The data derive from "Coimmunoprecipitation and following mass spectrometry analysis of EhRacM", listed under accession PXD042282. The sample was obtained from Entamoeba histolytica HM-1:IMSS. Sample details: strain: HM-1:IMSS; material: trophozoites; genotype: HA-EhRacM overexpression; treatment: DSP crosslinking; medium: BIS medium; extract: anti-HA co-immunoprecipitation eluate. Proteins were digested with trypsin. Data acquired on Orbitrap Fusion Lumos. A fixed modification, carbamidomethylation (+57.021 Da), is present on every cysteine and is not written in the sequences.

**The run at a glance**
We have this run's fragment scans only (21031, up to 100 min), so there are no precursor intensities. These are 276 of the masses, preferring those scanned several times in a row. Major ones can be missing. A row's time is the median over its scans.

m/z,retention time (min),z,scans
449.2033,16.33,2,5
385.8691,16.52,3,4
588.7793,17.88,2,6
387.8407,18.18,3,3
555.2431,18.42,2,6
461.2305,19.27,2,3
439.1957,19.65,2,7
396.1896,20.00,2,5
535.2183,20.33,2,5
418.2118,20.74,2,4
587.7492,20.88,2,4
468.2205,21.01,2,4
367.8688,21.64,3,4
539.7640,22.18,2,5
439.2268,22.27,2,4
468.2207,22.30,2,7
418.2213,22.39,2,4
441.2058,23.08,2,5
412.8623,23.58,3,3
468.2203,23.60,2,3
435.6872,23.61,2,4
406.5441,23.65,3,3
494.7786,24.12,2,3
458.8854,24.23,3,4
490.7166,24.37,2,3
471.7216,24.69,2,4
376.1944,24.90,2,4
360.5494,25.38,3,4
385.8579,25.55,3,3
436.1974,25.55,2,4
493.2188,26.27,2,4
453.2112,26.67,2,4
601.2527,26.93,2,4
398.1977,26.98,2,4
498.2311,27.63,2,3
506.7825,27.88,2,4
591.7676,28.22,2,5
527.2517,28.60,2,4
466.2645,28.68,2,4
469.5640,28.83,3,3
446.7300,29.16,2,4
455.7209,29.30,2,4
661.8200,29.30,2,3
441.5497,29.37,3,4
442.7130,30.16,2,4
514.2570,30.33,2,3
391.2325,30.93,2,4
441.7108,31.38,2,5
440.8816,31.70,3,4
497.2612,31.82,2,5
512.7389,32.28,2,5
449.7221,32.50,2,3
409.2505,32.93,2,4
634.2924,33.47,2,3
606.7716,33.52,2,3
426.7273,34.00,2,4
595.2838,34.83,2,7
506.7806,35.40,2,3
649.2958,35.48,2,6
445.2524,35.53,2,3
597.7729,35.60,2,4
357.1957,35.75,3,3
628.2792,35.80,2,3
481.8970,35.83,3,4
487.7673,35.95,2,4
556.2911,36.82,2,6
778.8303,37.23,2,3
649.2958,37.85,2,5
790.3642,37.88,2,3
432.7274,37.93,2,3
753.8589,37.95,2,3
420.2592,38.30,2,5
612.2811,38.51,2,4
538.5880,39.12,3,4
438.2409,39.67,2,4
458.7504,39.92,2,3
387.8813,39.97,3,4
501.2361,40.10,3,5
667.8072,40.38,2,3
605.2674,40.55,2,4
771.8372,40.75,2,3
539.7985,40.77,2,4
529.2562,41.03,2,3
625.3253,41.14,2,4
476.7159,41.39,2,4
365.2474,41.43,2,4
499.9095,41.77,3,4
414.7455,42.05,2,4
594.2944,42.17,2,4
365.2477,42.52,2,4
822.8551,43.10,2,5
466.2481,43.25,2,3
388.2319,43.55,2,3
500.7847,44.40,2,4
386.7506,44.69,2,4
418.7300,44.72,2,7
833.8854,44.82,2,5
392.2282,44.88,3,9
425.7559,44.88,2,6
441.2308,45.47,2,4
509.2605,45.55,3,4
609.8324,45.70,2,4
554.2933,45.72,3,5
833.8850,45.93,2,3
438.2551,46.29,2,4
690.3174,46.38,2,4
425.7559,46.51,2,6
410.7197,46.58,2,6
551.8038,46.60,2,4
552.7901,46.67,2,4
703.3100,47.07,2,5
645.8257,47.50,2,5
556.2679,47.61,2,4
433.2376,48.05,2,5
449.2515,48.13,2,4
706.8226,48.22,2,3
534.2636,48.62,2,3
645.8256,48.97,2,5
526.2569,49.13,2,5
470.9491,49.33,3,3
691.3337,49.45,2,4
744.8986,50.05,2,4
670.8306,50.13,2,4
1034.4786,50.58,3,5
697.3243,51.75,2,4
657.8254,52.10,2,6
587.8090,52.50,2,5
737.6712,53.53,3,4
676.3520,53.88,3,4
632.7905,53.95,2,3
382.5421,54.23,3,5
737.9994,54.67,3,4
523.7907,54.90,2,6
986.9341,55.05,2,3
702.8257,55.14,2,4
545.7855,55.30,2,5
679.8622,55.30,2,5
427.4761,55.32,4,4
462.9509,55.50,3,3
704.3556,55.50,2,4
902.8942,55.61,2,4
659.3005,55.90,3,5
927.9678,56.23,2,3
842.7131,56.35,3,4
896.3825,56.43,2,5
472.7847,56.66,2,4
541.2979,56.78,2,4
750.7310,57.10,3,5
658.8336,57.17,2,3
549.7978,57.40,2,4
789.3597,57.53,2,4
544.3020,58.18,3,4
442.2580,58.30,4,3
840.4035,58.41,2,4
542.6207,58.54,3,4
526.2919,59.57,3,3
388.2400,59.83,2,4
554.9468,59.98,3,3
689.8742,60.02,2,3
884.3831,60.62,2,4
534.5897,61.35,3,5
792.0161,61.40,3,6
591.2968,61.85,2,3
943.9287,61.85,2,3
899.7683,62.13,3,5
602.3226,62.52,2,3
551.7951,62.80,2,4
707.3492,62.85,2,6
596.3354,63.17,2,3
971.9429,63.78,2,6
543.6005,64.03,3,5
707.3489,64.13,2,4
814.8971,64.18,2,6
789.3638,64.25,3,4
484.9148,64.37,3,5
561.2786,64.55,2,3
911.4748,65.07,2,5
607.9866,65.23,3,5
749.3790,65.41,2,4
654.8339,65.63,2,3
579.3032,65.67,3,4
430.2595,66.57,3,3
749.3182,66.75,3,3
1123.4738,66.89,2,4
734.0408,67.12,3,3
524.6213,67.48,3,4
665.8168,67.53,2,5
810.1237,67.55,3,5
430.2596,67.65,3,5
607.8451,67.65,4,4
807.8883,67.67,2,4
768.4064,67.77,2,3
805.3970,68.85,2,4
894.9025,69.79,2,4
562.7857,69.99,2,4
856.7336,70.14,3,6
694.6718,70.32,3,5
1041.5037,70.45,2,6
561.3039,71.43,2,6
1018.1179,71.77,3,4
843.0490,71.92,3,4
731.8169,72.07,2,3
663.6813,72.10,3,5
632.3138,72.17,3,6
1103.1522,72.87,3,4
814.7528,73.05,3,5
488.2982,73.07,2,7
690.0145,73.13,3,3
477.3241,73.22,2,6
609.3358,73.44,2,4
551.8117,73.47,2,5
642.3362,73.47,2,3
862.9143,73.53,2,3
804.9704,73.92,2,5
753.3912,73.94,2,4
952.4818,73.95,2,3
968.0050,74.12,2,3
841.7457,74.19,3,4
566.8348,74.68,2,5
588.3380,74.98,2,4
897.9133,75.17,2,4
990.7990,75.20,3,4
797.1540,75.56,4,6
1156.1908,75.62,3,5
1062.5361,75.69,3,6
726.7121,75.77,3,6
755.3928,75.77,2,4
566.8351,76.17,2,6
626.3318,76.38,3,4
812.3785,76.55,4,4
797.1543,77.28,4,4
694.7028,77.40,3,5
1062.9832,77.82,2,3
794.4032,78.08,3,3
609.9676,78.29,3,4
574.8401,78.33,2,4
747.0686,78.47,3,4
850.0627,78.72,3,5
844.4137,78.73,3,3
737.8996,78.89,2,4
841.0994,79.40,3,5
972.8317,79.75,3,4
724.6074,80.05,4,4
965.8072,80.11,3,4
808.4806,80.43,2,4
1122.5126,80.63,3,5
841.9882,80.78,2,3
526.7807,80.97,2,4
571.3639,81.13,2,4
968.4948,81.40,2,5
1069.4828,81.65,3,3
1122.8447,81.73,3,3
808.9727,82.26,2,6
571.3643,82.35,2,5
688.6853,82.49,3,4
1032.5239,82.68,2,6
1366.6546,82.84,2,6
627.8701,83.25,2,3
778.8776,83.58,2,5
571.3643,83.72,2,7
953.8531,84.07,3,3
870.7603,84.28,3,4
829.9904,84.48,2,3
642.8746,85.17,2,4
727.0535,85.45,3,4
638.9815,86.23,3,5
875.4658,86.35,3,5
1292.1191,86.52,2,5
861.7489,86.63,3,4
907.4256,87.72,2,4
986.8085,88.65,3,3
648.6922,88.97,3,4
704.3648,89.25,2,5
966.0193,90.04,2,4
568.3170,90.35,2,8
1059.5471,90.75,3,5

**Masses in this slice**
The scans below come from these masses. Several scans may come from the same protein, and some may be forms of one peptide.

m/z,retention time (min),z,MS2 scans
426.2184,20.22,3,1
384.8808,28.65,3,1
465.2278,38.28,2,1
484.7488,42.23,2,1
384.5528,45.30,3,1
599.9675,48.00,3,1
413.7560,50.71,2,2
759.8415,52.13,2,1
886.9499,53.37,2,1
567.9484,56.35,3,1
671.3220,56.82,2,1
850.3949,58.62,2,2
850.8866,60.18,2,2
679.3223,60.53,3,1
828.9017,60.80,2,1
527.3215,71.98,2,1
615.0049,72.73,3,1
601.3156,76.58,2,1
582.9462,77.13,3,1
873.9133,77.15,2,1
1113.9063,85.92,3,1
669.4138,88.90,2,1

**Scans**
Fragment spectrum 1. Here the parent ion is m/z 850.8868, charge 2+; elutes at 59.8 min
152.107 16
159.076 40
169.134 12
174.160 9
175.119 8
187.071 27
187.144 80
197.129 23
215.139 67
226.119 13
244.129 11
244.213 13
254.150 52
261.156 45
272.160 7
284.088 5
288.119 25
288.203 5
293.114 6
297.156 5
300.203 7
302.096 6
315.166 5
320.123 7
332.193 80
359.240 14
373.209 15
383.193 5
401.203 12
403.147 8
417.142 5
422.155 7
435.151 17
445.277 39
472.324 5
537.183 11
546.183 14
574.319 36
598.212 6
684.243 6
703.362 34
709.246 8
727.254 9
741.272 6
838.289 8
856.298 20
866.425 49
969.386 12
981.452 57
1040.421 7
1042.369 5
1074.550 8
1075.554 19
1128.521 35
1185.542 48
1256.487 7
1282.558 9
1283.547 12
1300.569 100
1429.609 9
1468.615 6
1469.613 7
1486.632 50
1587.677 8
Annotation: y11+ 1300.569, a2+ 187.144, y3+ 332.193, b2+ 215.139, y8+ 981.452, b3-H2O+ 254.150, y13+ 1486.632, y7+ 866.425, y10+ 1185.542, y2+ 261.156, int. TG 159.076, y4+ 445.277, y5+ 574.319, y9+ 1128.521, y6+ 703.362, int. GE 187.071, int. TGE 288.119, b2-H2O+ 197.129, int. N[+0.9840]GFD 435.151, a4+ 373.209, y11-NH3+ 1283.547, b4+ 401.203, int. DYEE 537.183, y2-NH3+ 244.129, y12+ 1429.609, y11-H2O+ 1282.558, int. TGEN[+0.9840] 403.147, y14+ 1587.677, int. N[+0.9840]GF 320.123, y13-NH3+ 1469.613, int. YEE 422.155, b3+ 272.160, b11+ 1256.487, y13-H2O+ 1468.615, int. GEN[+0.9840] 302.096, int. YE 293.114, int. GEN[+0.9840]-H2O 284.088, y3-NH3+ 315.166, b4-H2O+ 383.193
Proposed peptide: LTGEN[+0.9840]GFDYEEIANK [0.99]

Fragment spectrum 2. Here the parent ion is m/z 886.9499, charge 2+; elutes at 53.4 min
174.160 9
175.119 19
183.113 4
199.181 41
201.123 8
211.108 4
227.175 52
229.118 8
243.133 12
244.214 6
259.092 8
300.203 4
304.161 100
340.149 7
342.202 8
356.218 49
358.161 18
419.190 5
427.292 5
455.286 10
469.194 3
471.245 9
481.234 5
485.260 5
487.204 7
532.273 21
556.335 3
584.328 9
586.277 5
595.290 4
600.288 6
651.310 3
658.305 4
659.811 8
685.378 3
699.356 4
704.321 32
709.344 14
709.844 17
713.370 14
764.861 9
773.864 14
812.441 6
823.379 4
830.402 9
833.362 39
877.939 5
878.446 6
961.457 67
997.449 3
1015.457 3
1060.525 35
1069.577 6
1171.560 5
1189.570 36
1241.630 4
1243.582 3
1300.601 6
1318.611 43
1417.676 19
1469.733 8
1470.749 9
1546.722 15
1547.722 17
Annotation: y2+ 304.161, y8+ 961.457, b2+ 227.175, b3+ 356.218, y11+ 1318.611, a2+ 199.181, y7+ 833.362, y10+ 1189.570, y9+ 1060.525, y6+ 704.321, y4+ 532.273, y12+ 1417.676, y1+ 175.119, int. EVE 358.161, y13+ M+1 1547.722, y12++ M+1 709.844, y13+ 1546.722, y13++ 773.864, b6+ 713.370, y12++ 709.344, int. LE 243.133, b4+ 455.286, b13+ M+1 1470.749, y14++ 830.402, b5+ 584.328, y13-H2O++ 764.861, int. LEVE 471.245, int. EV 229.118, int. LEV 342.202, b13+ 1469.733, y11++ 659.811, int. EV-CO 201.123, int. EE 259.092, int. EVE-H2O 340.149, int. EVEE 487.204, b7+ 812.441, prec-H2O++ M+1 878.446, y11-H2O+ 1300.601, b9+ 1069.577, y10-H2O++ 586.277, y10-H2O+ 1171.560, prec-H2O++ 877.939, y3+ 419.190, a4+ 427.292, y8++ 481.234, y10++ 595.290, b11+ 1241.630, int. EV-H2O 211.108, a5+ 556.335, a6+ 685.378
Proposed peptide: LLEVEEVKEGDIDER [0.99]

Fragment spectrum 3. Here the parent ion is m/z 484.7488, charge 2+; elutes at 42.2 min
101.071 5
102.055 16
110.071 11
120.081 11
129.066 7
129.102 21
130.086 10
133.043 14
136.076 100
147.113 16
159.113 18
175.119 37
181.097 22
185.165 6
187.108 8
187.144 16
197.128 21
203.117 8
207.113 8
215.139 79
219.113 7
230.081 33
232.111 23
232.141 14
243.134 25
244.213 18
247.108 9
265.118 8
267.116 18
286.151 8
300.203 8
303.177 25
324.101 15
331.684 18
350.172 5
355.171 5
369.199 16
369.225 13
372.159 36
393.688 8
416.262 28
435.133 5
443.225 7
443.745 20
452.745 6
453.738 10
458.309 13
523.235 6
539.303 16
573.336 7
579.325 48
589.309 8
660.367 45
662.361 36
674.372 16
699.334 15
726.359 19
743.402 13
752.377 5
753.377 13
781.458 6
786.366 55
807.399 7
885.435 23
Annotation: Y immonium 136.076, a2+ 215.139, y4+ 579.325, y1+ 175.119, y5-CH4SO+ 662.361, b3-H2O+ 372.159, y3+ 416.262, y2+ 303.177, b2+ 243.134, y5+ 726.359, a1+ 102.055, y2-NH3+ 286.151, prec-CH4SO++ 452.745, Q immonium 101.071, y5-NH3++ 355.171
Proposed peptide: EIM[+15.9949]YLQR [0.99]
Probable co-eluting peptide: LEYCVSCGIHGR/3 at m/z 484.22, with y2+ 232.141, y3+ 369.199, y5+ 539.303, y6+ 699.334, y7+ 786.366, y8+ 885.435

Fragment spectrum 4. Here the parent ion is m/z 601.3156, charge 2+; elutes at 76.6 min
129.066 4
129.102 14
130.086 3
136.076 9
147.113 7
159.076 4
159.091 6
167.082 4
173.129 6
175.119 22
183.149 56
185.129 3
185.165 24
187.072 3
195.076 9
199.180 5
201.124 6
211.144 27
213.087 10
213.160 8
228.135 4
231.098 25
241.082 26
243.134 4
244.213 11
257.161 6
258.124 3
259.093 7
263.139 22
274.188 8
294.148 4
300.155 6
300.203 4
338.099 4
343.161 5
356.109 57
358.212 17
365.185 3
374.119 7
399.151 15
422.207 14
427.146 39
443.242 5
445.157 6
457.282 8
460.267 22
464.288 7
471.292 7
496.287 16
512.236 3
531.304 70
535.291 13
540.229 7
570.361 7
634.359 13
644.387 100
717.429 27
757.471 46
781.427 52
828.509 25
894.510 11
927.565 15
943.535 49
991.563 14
Annotation: y5+ 644.387, y4+ 531.304, b3-H2O+ 356.109, y8+ 943.535, y6+ 757.471, b4-H2O+ 427.146, b2-H2O+ 241.082, y7+ 828.509, a2+ 231.098, y1+ 175.119, y3+ 460.267, y2+ 274.188, b5-H2O+ 540.229, b3+ 374.119, b2+ 259.093, y2-NH3+ 257.161, b4+ 445.157, W immonium 159.091, int. DAL 300.155, y3-NH3+ 443.242, int. DA-CO 159.076, int. AW 258.124, int. DA 187.072, int. AL 185.129
Proposed peptide: EEDALLAWVR [0.99]

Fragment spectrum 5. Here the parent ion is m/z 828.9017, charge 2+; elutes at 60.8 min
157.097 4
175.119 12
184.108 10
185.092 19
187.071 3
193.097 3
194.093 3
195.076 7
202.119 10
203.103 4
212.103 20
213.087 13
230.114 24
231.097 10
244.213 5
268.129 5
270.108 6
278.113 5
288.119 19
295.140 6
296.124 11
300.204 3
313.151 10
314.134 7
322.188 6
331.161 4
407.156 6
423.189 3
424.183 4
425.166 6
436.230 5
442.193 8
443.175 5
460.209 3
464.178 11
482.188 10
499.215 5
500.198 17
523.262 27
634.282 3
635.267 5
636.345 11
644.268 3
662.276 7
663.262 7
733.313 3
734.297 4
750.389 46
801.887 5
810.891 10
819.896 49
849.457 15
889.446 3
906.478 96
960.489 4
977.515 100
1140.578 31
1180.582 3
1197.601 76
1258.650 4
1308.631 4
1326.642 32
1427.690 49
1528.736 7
Annotation: y9+ 977.515, y8+ 906.478, y11+ 1197.601, prec-H2O++ 819.896, y13+ 1427.690, y6+ 750.389, y12+ 1326.642, y10+ 1140.578, y4+ 523.262, b2+ 230.114, b2-H2O+ 212.103, int. TT-H2O 185.092, int. TEG 288.119, b5-NH3+ 500.198, y7+ 849.457, b2-NH3+ 213.087, y1+ 175.119, y5+ 636.345, a2+ 202.119, b3-H2O+ 313.151, int. TE 231.097, b4-H2O+ 442.193, b6-H2O+ 662.276, y14+ 1528.736, b6-NH3+ 663.262, b3-NH3+ 314.134, int. TEG-H2O 270.108, y2+ 322.188, b4-NH3+ 443.175, y3+ 436.230, b5-H2O+ 499.215, int. TT 203.103, y12-H2O+ 1308.631, b7-NH3+ 734.297, y9-NH3+ 960.489, b3+ 331.161, int. GV 157.097, b7-H2O+ 733.313, y8-NH3+ 889.446, int. EG 187.071, y11-NH3+ 1180.582
Proposed peptide: QTTEGYAGVNISNFR [0.99]

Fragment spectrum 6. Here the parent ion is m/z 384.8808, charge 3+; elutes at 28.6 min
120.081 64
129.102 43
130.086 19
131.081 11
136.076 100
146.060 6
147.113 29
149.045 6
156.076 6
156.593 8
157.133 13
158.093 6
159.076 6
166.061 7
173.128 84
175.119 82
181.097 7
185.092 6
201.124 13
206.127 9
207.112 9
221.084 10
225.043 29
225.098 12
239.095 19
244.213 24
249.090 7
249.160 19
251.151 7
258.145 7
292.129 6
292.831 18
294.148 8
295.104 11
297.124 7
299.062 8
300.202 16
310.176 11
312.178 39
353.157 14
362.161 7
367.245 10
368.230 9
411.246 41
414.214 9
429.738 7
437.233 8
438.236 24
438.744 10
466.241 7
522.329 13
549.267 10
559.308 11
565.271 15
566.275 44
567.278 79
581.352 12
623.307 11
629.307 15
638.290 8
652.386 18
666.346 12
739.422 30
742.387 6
Annotation: Y immonium 136.076, y1+ 175.119, y3+ 411.246, y2+ 312.178, y7+ 739.422, a2+ 249.160, y8+++ 292.831, y6+ 652.386, b6+ 629.307, int. HSAG 353.157, y5+ 581.352, y8++ 438.744, b3+ 414.214, y3++ 206.127, y2++ 156.593, y8-H2O++ 429.738, b7+ 742.387, y1-NH3+ 158.093
Proposed peptide: YLHSAGIVHR [0.99]

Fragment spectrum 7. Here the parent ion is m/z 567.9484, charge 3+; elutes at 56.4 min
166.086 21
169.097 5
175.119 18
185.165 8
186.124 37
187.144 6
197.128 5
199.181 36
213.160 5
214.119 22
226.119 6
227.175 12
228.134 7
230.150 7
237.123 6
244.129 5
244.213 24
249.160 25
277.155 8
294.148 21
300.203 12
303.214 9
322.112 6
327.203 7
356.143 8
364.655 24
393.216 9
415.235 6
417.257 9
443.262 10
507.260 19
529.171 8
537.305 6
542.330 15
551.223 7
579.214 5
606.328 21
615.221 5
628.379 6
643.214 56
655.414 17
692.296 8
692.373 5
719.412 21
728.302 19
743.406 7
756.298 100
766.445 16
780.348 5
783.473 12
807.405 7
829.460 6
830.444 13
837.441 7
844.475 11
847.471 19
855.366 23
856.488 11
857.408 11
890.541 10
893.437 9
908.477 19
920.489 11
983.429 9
Annotation: b6+ 756.298, b5+ 643.214, b7+ 855.366, y6+ 719.412, y2+ 294.148, y5+ 606.328, y4+ 507.260, y7+ 847.471, a6+ 728.302, y6-CH4SO+ 655.414, y5-CH4SO+ 542.330, y7-NH3+ 830.444, y7-CH4SO+ 783.473, y4-CH4SO+ 443.262, y3+ 393.216, b8+ 983.429, b4+ 529.171, b6-CH4SO+ 692.296, int. NIV 327.203, y2-CH4SO+ 230.150, b5++ 322.112, b5-CH4SO+ 579.214, a5+ 615.221
Proposed peptide: M[+15.9949]DHENIVQLVNVM[+15.9949]K [0.99]

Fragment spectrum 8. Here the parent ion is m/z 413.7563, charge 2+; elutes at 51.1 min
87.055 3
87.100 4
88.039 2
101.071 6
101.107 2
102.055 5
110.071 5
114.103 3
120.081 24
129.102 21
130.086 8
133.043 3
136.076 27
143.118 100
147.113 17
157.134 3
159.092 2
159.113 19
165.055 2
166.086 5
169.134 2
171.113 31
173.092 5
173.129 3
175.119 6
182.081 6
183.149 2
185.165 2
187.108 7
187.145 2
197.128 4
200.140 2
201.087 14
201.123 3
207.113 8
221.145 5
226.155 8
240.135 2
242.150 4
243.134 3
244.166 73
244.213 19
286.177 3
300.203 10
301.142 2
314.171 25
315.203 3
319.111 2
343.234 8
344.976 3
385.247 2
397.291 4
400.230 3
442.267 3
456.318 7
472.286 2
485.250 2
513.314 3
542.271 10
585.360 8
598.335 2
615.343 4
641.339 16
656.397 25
Annotation: a2+ 143.118, y2+ 244.166, b2+ 171.113, y6+ 656.397, int. LAE 314.171, y1-H2O+ 129.102, y1+ 147.113, int. AE 201.087, y2-H2O+ 226.155, y1-NH3+ 130.086, y3+ 343.234, y5+ 585.360, y4+ 456.318, int. AE-CO 173.092, E immonium 102.055, int. VP 197.128, b3+ 242.150, int. EI 243.134, y7++ 385.247, K immonium 101.107, int. VP-CO 169.134
Proposed peptide: GLAEIVPK [0.99]

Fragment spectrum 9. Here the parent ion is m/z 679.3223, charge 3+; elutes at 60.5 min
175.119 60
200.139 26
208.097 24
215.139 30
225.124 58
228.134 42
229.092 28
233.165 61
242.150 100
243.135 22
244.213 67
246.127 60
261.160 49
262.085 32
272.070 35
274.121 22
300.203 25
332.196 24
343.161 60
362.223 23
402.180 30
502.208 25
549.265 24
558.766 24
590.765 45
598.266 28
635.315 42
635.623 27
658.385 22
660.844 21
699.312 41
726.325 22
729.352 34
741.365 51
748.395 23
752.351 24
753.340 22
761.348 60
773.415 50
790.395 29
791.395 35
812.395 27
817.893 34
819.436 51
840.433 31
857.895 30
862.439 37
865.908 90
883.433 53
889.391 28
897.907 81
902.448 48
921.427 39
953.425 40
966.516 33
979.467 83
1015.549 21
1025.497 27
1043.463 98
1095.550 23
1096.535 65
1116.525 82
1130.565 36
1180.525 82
Annotation: b2+ 242.150, y8+ 1043.463, y14-CH4SO++ 865.908, y8-CH4SO+ 979.467, y9-CH4SO+ 1116.525, y9+ 1180.525, y14++ 897.907, y12++ 761.348, y1+ 175.119, b2-NH3+ 225.124, y7+ 883.433, y7-CH4SO+ 819.436, y9++ 590.765, y5-CH4SO+ 635.315, y5+ 699.312, y15-NH3++ 953.425, y13++ 817.893, y12-CH4SO++ 729.352, b3+ 402.180, b14-H2O++ 857.895, y4+ 598.266, y14-NH3++ 889.391, y6+ 812.395, int. CINN 502.208, y12-H2O++ 752.351, y9-CH4SO++ 558.766, y6-CH4SO+ 748.395, b6-NH3+ 726.325
Proposed peptide: IQCINNLHCALTFM[+15.9949]ER [0.99]

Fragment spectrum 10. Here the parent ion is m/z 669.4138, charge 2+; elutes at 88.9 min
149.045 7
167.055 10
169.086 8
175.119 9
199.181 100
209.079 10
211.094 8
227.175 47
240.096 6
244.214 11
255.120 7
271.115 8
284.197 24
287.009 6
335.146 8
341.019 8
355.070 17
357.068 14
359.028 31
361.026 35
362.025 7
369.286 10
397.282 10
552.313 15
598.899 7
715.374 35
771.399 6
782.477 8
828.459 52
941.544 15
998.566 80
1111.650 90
Annotation: a2+ 199.181, y9+ 1111.650, y8+ 998.566, y6+ 828.459, b2+ 227.175, y5+ 715.374, int. ILG 284.197, y4+ 552.313, y7+ 941.544, a4+ 369.286, b4+ 397.282, y1+ 175.119
Proposed peptide: LILGLLYTLYR [0.99]

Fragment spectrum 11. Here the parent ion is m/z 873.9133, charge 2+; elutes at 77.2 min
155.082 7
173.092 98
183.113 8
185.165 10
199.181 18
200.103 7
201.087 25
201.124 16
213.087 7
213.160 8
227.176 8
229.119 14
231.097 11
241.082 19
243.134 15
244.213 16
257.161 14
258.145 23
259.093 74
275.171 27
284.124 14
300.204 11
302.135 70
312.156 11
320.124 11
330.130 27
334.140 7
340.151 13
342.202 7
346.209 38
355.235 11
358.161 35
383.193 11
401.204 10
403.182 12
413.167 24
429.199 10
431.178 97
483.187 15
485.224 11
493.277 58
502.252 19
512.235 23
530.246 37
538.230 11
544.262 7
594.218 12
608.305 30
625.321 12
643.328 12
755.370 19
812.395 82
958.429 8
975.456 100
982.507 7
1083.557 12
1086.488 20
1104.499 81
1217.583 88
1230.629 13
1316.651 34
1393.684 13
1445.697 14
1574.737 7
Annotation: y8+ 975.456, b2+ 173.092, b4+ 431.178, y10+ 1217.583, y7+ 812.395, y9+ 1104.499, int. EE 259.093, b3+ 302.135, y4+ 493.277, y3+ 346.209, b5+ 530.246, int. EEV 358.161, y11+ 1316.651, y5+ 608.305, y2+ 275.171, int. AEE 330.130, int. AE 201.087, b4-H2O+ 413.167, b5-H2O+ 512.235, y2-NH3+ 258.145, y9-H2O+ 1086.488, a5+ 502.252, int. EE-H2O 241.082, y6+ 755.370, int. EV-CO 201.124, int. YGFD 483.187, int. LE 243.134, b3-H2O+ 284.124, y12+ 1445.697, int. EV 229.119, y2-H2O+ 257.161, int. EEV-H2O 340.151, a4+ 403.182, b6-H2O+ 625.321, b6+ 643.328, int. EE-CO 231.097, int. GFD 320.124, int. AEEV 429.199, int. VL-CO 185.165, int. VL 213.160, y8-NH3+ 958.429, int. EVL 342.202, int. AQ 200.103, y13+ 1574.737, b2-H2O+ 155.082, int. DFA 334.140
Proposed peptide: TAEEVLEYGFDFAQK [0.99]

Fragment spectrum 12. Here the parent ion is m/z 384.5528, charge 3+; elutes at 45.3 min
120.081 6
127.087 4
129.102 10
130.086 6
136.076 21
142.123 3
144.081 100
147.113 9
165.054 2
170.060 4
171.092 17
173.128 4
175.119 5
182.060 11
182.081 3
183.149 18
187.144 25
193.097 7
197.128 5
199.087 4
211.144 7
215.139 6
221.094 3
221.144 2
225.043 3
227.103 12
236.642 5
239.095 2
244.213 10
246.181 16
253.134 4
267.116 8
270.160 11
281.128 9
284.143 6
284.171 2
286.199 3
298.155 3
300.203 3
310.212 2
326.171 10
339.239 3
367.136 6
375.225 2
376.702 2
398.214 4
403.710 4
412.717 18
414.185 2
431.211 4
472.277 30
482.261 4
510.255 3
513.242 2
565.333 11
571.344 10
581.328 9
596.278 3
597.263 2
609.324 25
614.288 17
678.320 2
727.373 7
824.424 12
Annotation: a2+ 187.144, y7++ 412.717, y5+ 614.288, y7+ 824.424, y1-H2O+ 129.102, y1+ 147.113, y6+ 727.373, int. DNH 367.136, b2+ 215.139, y1-NH3+ 130.086, b2-H2O+ 197.128, y3+ 398.214, y7-H2O++ 403.710, y5-H2O+ 596.278, int. PITDNH 678.320, b3-H2O+ 310.212, y4+ 513.242, y5-NH3+ 597.263, y2+ 284.171
Proposed peptide: ITIPITDNHK [0.99]

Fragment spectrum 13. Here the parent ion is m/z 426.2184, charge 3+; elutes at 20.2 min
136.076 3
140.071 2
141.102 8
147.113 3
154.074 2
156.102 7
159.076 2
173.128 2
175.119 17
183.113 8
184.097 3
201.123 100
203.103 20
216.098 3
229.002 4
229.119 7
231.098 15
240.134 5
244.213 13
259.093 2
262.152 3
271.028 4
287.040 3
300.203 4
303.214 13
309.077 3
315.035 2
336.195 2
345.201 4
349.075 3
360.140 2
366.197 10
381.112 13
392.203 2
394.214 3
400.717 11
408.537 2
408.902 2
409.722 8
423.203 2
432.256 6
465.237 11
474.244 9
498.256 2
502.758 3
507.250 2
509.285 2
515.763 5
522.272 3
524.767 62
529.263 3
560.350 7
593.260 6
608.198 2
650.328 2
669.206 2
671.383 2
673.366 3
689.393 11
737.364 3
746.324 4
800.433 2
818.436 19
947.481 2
Annotation: a2+ 201.123, y8++ 524.767, int. TE-CO 203.103, y6+ 818.436, y1+ 175.119, int. TE 231.098, y2+ 303.214, y5+ 689.393, y7-H2O++ 465.237, y6-H2O++ 400.717, y7++ 474.244, y6++ 409.722, b2+ 229.119, y4+ 560.350, y3+ 432.256, y8-H2O++ 515.763, y5++ 345.201, int. TEE 360.140, y7+ 947.481, y6-H2O+ 800.433, y5-H2O++ 336.195, int. EE 259.093, y5-H2O+ 671.383
Proposed peptide: DITEEEKEKR [0.99]

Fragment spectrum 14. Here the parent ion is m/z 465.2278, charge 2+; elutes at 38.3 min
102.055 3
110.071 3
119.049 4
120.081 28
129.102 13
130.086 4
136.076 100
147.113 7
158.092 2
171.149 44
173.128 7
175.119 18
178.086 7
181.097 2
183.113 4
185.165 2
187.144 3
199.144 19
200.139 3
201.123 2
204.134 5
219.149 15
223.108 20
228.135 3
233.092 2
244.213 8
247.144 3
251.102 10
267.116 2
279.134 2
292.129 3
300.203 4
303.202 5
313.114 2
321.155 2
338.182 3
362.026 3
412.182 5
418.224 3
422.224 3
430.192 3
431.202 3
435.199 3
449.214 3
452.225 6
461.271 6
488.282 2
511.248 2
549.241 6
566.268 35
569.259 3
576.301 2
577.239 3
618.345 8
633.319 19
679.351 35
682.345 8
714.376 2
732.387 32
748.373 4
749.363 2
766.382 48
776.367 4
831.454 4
Annotation: Y immonium 136.076, y6+ 766.382, y4+ 566.268, y5+ 679.351, a2+ 223.108, y1+ 175.119, b2+ 251.102, int. SI-CO 173.128, y3+ 452.225, y4-NH3+ 549.241, int. SI-H2O 183.113, y6-H2O+ 748.373, int. IN-CO 200.139, y2+ 338.182, int. IN 228.135, y3-NH3+ 435.199, y6-NH3+ 749.363, int. SI 201.123, b2-H2O+ 233.092, y2-NH3+ 321.155, y1-NH3+ 158.092
Proposed peptide: YSINNYR [0.99]

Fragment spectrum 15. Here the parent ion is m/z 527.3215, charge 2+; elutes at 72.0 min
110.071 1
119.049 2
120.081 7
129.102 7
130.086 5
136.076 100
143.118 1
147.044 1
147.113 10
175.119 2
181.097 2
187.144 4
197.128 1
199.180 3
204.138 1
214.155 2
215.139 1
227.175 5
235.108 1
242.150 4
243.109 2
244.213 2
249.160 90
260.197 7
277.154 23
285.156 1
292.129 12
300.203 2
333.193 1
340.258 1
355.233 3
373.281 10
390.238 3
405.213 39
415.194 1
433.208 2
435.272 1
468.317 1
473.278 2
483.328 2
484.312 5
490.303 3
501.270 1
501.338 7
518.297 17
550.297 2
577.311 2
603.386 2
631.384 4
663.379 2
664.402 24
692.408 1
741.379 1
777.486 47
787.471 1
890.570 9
Annotation: Y immonium 136.076, a2+ 249.160, y6+ 777.486, int. IYQ 405.213, y5+ 664.402, b2+ 277.154, int. IIYQ 518.297, int. YQ 292.129, y1+ 147.113, y3+ 373.281, y7+ 890.570, y2+ 260.197, y4+ 501.338, y1-H2O+ 129.102, y4-NH3+ 484.312, y1-NH3+ 130.086, int. II 227.175, int. QL 242.150, int. II-CO 199.180, int. QLL 355.233, b3+ 390.238, y4-H2O+ 483.328, int. QL-CO 214.155
Proposed peptide: YIIYQLLK [0.99]

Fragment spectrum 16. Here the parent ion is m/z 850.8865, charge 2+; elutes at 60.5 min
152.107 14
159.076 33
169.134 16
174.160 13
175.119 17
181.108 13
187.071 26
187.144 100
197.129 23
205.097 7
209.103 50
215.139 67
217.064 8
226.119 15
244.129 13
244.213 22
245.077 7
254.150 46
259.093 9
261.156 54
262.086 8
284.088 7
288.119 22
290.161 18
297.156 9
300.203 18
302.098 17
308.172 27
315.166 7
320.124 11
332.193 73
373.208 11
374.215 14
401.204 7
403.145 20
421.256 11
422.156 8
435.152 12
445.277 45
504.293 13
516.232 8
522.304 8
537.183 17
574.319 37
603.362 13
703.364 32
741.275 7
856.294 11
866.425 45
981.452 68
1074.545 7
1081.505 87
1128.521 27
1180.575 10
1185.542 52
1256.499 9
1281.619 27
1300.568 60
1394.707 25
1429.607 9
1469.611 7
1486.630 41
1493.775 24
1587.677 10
The same precursor as scan 1. Shared peaks include scan 1's y7+, y8+, y9+, y10+, y11+, y12+, y13+ and y14+.
Annotation: a2+ 187.144, y3+ 332.193, y8+ 981.452, b2+ 215.139, y11+ 1300.568, y2+ 261.156, y10+ 1185.542, b3-H2O+ 254.150, y4+ 445.277, y7+ 866.425, y13+ 1486.630, y5+ 574.319, int. TG 159.076, y6+ 703.364, y9+ 1128.521, int. GE 187.071, b2-H2O+ 197.129, int. TGE 288.119, int. TGEN[+0.9840] 403.145, int. GEN[+0.9840] 302.098, int. DYEE 537.183, y2-NH3+ 244.129, int. N[+0.9840]GFD 435.152, a4+ 373.208, int. N[+0.9840]GF 320.124, y14+ 1587.677, y12+ 1429.607, int. EE 259.093, b11+ 1256.499, int. YEE 422.156, b5+ 516.232, y3-NH3+ 315.166, int. GF 205.097, int. EN[+0.9840] 245.077, b4+ 401.204, int. GEN[+0.9840]-H2O 284.088, y13-NH3+ 1469.611
Proposed peptide: LTGEN[+0.9840]GFDYEEIANK [0.99]

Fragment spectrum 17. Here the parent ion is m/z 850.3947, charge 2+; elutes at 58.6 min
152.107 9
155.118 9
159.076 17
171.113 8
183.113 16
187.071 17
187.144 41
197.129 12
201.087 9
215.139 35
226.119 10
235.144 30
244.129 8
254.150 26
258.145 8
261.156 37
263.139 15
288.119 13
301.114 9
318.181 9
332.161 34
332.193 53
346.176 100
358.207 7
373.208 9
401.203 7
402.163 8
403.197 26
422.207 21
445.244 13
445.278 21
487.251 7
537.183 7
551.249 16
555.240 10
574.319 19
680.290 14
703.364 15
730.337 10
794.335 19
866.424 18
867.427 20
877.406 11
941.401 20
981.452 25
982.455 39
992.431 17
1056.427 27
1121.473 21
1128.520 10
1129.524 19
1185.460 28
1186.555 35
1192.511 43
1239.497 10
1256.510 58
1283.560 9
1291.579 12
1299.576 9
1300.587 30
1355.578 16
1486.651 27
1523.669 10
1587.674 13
Relative to scan 16, this peptide measures about 0.98 Da lighter. Recurring here: that scan's y2+, y3+, y4+, y5+, y6+, y7+, y8+ and y9+. Moved by the same mass: scan 16's y11+ to 1299.576.
Annotation: y3+ 332.193, a2+ 187.144, y2+ 261.156, b2+ 215.139, b3-H2O+ 254.150, y8+ 981.452, y4+ 445.278, y7+ M+1 867.427, y5+ 574.319, y7+ 866.424, y6+ 703.364, int. TGE 288.119, b2-H2O+ 197.129, y9+ 1128.520, b6-NH3+ 555.240, int. GEN 301.114, y11+ 1299.576, a4+ 373.208, int. TGEN 402.163, y2-NH3+ 244.129, int. DYEE 537.183, b4+ 401.203
Proposed peptide: LTGENGFDYEEIANK [0.99]

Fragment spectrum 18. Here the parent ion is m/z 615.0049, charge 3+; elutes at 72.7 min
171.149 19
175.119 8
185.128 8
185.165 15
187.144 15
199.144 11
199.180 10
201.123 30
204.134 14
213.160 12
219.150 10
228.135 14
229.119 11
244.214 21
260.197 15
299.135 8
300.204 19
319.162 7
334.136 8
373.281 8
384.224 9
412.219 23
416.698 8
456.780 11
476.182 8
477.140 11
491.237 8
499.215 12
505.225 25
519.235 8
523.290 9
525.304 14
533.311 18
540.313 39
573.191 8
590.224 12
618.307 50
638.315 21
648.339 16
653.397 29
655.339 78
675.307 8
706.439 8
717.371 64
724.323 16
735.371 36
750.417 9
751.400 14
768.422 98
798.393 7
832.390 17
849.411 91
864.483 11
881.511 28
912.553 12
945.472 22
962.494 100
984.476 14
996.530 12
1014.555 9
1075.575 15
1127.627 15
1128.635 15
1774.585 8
Annotation: y8+ 962.494, b7+ 768.422, y7+ 849.411, b6+ 655.339, y6+ 735.371, a2+ 201.123, b8+ 881.511, int. PSNL 412.219, y8-NH3+ 945.472, b6-NH3+ 638.315, y4+ 533.311, y7-NH3+ 832.390, y5+ 648.339, y9+ 1075.575, y2+ 260.197, y3++ 187.144, int. PSNLL 525.304, b7-NH3+ 751.400, int. NL 228.135, b2+ 229.119, y15++ 864.483, int. NSDC 477.140, b5-H2O+ 523.290, b7-H2O+ 750.417, int. PSN 299.135, int. SDCL 476.182, y3+ 373.281, y7-NH3++ 416.698
Proposed peptide: DIKPSNLLLNSDCLLK [0.99]

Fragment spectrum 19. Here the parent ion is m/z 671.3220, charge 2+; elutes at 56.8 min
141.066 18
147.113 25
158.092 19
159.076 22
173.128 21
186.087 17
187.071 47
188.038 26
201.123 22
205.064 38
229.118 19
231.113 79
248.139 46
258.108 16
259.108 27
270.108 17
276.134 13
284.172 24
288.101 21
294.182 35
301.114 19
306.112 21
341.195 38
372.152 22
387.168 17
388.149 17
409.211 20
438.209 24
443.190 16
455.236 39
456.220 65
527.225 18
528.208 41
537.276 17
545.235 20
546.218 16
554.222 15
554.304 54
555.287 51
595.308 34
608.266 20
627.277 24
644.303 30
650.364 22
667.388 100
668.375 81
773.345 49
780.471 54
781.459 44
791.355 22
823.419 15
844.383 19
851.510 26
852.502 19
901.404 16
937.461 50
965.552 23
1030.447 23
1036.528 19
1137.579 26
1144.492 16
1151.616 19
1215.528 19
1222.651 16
Annotation: y8+ 937.461, b2+ 205.064, y2+ 294.182, y5+ 595.308, y10+ 1137.579, y1+ 147.113, b10-H2O+ 1030.447, b3+ 306.112, b3-H2O+ 288.101, y3+ 409.211, y9+ 1036.528, b2-CH4SO+ 141.066, b4-H2O+ 387.168, y7+ 823.419
Proposed peptide: GM[+15.9949]TVNDISVDFK [0.99]
Probable co-eluting peptide: QFEGTVEAGENAIIVNGHK/3 at m/z 671.67, with b2+ 276.134, y2+ 284.172, y3+ 341.195, y4+ 455.236, y5+ 554.304, y6+ 667.388, y7+ 780.471, b7+ 791.355, y8+ 851.510, y9+ 965.552, y11+ 1151.616, y12+ 1222.651

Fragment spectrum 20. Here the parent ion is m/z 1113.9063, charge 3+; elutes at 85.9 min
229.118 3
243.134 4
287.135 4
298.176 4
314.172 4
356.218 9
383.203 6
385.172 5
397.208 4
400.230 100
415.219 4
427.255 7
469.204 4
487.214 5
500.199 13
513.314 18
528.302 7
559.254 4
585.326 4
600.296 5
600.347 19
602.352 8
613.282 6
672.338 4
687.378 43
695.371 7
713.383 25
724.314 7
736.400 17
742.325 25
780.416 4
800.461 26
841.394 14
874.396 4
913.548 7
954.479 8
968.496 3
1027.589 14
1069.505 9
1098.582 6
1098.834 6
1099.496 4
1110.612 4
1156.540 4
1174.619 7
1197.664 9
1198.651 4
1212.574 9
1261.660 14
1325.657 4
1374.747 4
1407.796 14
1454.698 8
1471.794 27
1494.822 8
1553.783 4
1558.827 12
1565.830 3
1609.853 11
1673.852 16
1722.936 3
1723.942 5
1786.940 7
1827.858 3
Annotation: y3+ 400.230, y6+ 687.378, y13+ 1471.794, y7+ 800.461, b7+ 713.383, y5+ 600.347, y4+ 513.314, y13++ 736.400, y15+ 1673.852, y13-CH4SO+ 1407.796, y11+ 1261.660, y9+ 1027.589, int. PSAED 500.199, y14+ 1558.827, y15-CH4SO+ 1609.853, b3+ 356.218, y11-CH4SO+ 1197.664, b12+ 1212.574, b14+ 1454.698, y14-CH4SO+ 1494.822, y16+ 1786.940, b5+ 528.302, b7-H2O+ 695.371, y8+ 913.548, b4+ 427.255, y10+ 1174.619, int. PSAEDL 613.282, y3-NH3+ 383.203, y16-CH4SO+ M+1 1723.942, int. PSAE 385.172, int. TGQ 287.135, int. IEAT 415.219, y12+ 1374.747, b15+ 1553.783, int. IE 243.134, b13+ 1325.657, int. PLSM[+15.9949]N 559.254, int. PLSM[+15.9949]NL 672.338, int. IEA 314.172, b6+ 585.326, int. SPL 298.176, int. DL 229.118, b10+ 968.496, y16-CH4SO+ 1722.936
Proposed peptide: IIEATGQPSAEDLEVIDSPLSM[+15.9949]NLLSSLPQR [0.99]

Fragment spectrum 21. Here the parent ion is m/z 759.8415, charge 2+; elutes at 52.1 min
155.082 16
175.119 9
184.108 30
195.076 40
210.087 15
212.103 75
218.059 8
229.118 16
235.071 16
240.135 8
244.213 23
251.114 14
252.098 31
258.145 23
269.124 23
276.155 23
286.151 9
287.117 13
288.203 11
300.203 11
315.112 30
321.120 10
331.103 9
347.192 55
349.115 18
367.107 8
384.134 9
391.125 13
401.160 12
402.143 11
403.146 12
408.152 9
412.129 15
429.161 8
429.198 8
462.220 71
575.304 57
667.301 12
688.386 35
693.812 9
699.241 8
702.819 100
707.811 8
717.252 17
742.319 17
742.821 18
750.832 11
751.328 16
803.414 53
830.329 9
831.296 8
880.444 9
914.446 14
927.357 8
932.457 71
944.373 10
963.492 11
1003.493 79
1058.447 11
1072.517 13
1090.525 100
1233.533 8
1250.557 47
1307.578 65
Annotation: y10+ 1090.525, y13++ 702.819, y9+ 1003.493, b2+ 212.103, y4+ 462.220, y8+ 932.457, y12+ 1307.578, y5+ 575.304, y3+ 347.192, y7+ 803.414, y11+ 1250.557, b2-NH3+ 195.076, y6+ 688.386, b3-NH3+ 252.098, a2+ 184.108, int. PGC 315.112, y2+ 276.155, b3+ 269.124, y2-H2O+ 258.145, prec-NH3++ 751.328, int. PG 155.082, int. DI 229.118, b4-NH3+ 412.129, y8-H2O+ 914.446, b3-H2O+ 251.114, y10-H2O+ 1072.517, int. SAED 403.146, int. PGCS 402.143, prec-H2O++ 750.832, b9+ 944.373, y13-H2O++ 693.812, int. AEDI 429.198, y11-NH3+ 1233.533, b7-NH3+ 699.241, b9-NH3+ 927.357, b8+ 831.296, int. GC 218.059
Proposed peptide: NPGCSAEDIIDAEK [0.99]

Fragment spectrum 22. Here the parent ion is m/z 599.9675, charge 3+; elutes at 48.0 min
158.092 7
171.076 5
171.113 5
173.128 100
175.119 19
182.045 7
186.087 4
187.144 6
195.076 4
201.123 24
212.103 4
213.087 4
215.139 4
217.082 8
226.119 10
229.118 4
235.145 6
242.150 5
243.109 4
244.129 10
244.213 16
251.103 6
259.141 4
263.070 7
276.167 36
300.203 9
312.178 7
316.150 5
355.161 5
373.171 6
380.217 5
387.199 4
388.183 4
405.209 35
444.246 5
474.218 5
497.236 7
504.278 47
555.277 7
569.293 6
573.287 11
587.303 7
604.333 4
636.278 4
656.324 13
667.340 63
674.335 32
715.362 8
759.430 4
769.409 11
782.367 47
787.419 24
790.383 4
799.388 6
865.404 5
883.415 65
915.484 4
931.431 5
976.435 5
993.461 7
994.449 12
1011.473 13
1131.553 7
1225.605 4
Annotation: a2+ 173.128, y7+ 883.415, y5+ 667.340, y4+ 504.278, y6+ 782.367, y2+ 276.167, y3+ 405.209, b6+ 674.335, b2+ 201.123, b7+ 787.419, y1+ 175.119, y8+ 1011.473, b6-H2O+ 656.324, y8-NH3+ 994.449, b5+ 573.287, b7-H2O+ 769.409, y4-NH3++ 244.129, int. TD 217.082, y8-H2O+ 993.461, y1-NH3+ 158.092, b5-H2O+ 555.277, b10+ 1131.553, y8-H2O++ 497.236, int. DKE 373.171, int. TL-CO 187.144, y13++ 799.388, int. LQ 242.150, b4+ 444.246, y7-H2O+ 865.404, int. DKET 474.218, int. DKE-H2O 355.161, b3+ 316.150, int. LD 229.118, y13-H2O++ 790.383, a7+ 759.430, y10+ 1225.605, b8+ 915.484, int. TL 215.139, y3-H2O+ 387.199, y2-NH3+ 259.141, y3-NH3+ 388.183
Proposed peptide: SLDKETLQTDYVETR [0.99]

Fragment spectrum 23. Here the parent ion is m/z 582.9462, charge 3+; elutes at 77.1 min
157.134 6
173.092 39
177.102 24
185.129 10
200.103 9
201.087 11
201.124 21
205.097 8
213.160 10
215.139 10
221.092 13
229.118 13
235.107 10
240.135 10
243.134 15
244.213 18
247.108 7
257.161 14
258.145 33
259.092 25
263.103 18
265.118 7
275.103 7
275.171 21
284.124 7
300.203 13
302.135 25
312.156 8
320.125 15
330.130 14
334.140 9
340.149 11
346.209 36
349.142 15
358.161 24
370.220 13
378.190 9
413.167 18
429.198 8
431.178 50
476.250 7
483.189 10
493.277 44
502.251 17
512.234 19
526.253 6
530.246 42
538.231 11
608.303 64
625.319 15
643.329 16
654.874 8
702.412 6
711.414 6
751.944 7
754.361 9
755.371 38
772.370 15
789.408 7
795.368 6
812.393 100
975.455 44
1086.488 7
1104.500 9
The same neutral mass as scan 11, in a different charge state and at about the same time. Recurring here: that scan's y2+, y3+, y4+, y5+, y6+, y7+, y8+ and y9+.
Annotation: y7+ 812.393, y5+ 608.303, b4+ 431.178, y8+ 975.455, y4+ 493.277, b5+ 530.246, b2+ 173.092, y6+ 755.371, y3+ 346.209, y2-NH3+ 258.145, b3+ 302.135, int. EE 259.092, int. EEV 358.161, int. GF-CO 177.102, y2+ 275.171, int. EV-CO 201.124, b5-H2O+ 512.234, b4-H2O+ 413.167, int. FD 263.103, a5+ 502.251, b6+ 643.329, b6-H2O+ 625.319, b7+ 772.370, int. GFD 320.125, int. LE 243.134, y2-H2O+ 257.161, int. AEE 330.130, int. YG 221.092, int. EV 229.118, int. EEV-H2O 340.149, int. AE 201.087, int. FD-CO 235.107, int. VL 213.160, int. LE-CO 215.139, int. YGFD 483.189, y9+ 1104.500, int. DFA 334.140, int. AQ 200.103, b7-H2O+ 754.361, y6++ 378.190, int. GF 205.097, int. AEEV 429.198, y4-NH3+ 476.250, y9-H2O+ 1086.488, b3-H2O+ 284.124, y7-NH3+ 795.368
Proposed peptide: TAEEVLEYGFDFAQK [0.99]

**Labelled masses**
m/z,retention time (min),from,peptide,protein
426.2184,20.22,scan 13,DITEEEKEKR,"Cortexillin II, putative (C4LVI7)"
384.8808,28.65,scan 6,YLHSAGIVHR,Mitogen-activated protein kinase (A0A8U0WPV9)
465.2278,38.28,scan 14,YSINNYR,Mitogen-activated protein kinase (A0A8U0WPV9)
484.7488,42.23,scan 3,EIM[+15.9949]YLQR,Mitogen-activated protein kinase (A0A8U0WPV9)
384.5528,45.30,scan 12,ITIPITDNHK,Mitogen-activated protein kinase (A0A8U0WPV9)
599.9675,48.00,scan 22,SLDKETLQTDYVETR,Mitogen-activated protein kinase (A0A8U0WPV9)
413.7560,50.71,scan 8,GLAEIVPK,Mitogen-activated protein kinase (A0A8U0WPV9)
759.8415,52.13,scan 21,NPGCSAEDIIDAEK,"Cortexillin II, putative (C4LVI7)"
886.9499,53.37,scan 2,LLEVEEVKEGDIDER,"Cortexillin II, putative (C4LVI7)"
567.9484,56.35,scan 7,M[+15.9949]DHENIVQLVNVM[+15.9949]K,Mitogen-activated protein kinase (A0A8U0WPV9)
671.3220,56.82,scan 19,GM[+15.9949]TVNDISVDFK,"Cortexillin II, putative (C4LVI7)"
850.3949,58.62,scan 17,LTGENGFDYEEIANK,"Cortexillin II, putative (C4LVI7)"
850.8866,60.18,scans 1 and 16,LTGEN[+0.9840]GFDYEEIANK,"Cortexillin II, putative (C4LVI7)"
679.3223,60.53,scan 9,IQCINNLHCALTFM[+15.9949]ER,"Cortexillin II, putative (C4LVI7)"
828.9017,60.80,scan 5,QTTEGYAGVNISNFR,"Cortexillin II, putative (C4LVI7)"
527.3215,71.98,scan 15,YIIYQLLK,Mitogen-activated protein kinase (A0A8U0WPV9)
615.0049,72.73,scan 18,DIKPSNLLLNSDCLLK,Mitogen-activated protein kinase (A0A8U0WPV9)
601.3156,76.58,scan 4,EEDALLAWVR,"Cortexillin II, putative (C4LVI7)"
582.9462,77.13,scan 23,TAEEVLEYGFDFAQK,"Cortexillin II, putative (C4LVI7)"
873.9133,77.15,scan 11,TAEEVLEYGFDFAQK,"Cortexillin II, putative (C4LVI7)"
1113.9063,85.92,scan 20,IIEATGQPSAEDLEVIDSPLSM[+15.9949]NLLSSLPQR,Mitogen-activated protein kinase (A0A8U0WPV9)
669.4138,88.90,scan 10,LILGLLYTLYR,"Cortexillin II, putative (C4LVI7)"

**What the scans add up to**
- Scans 1, 2, 4, 5, 9, 10, 11, 13, 16, 17, 19, 21 and 23: 10 peptides of Cortexillin II, putative (EHI_103430, C4LVI7). These scans cover residues 13-22, 49-60, 89-104, 110-123, 128-138, 158-182, 201-230 and 237-251 of its 584 residues.
- Scans 3, 6, 7, 8, 12, 14, 15, 18, 20 and 22: 10 peptides of Mitogen-activated protein kinase (EHI_073650, A0A8U0WPV9). These scans cover residues 71-91, 125-132, 136-161, 170-184, 233-263, 267-274 and 322-338 of its 352 residues.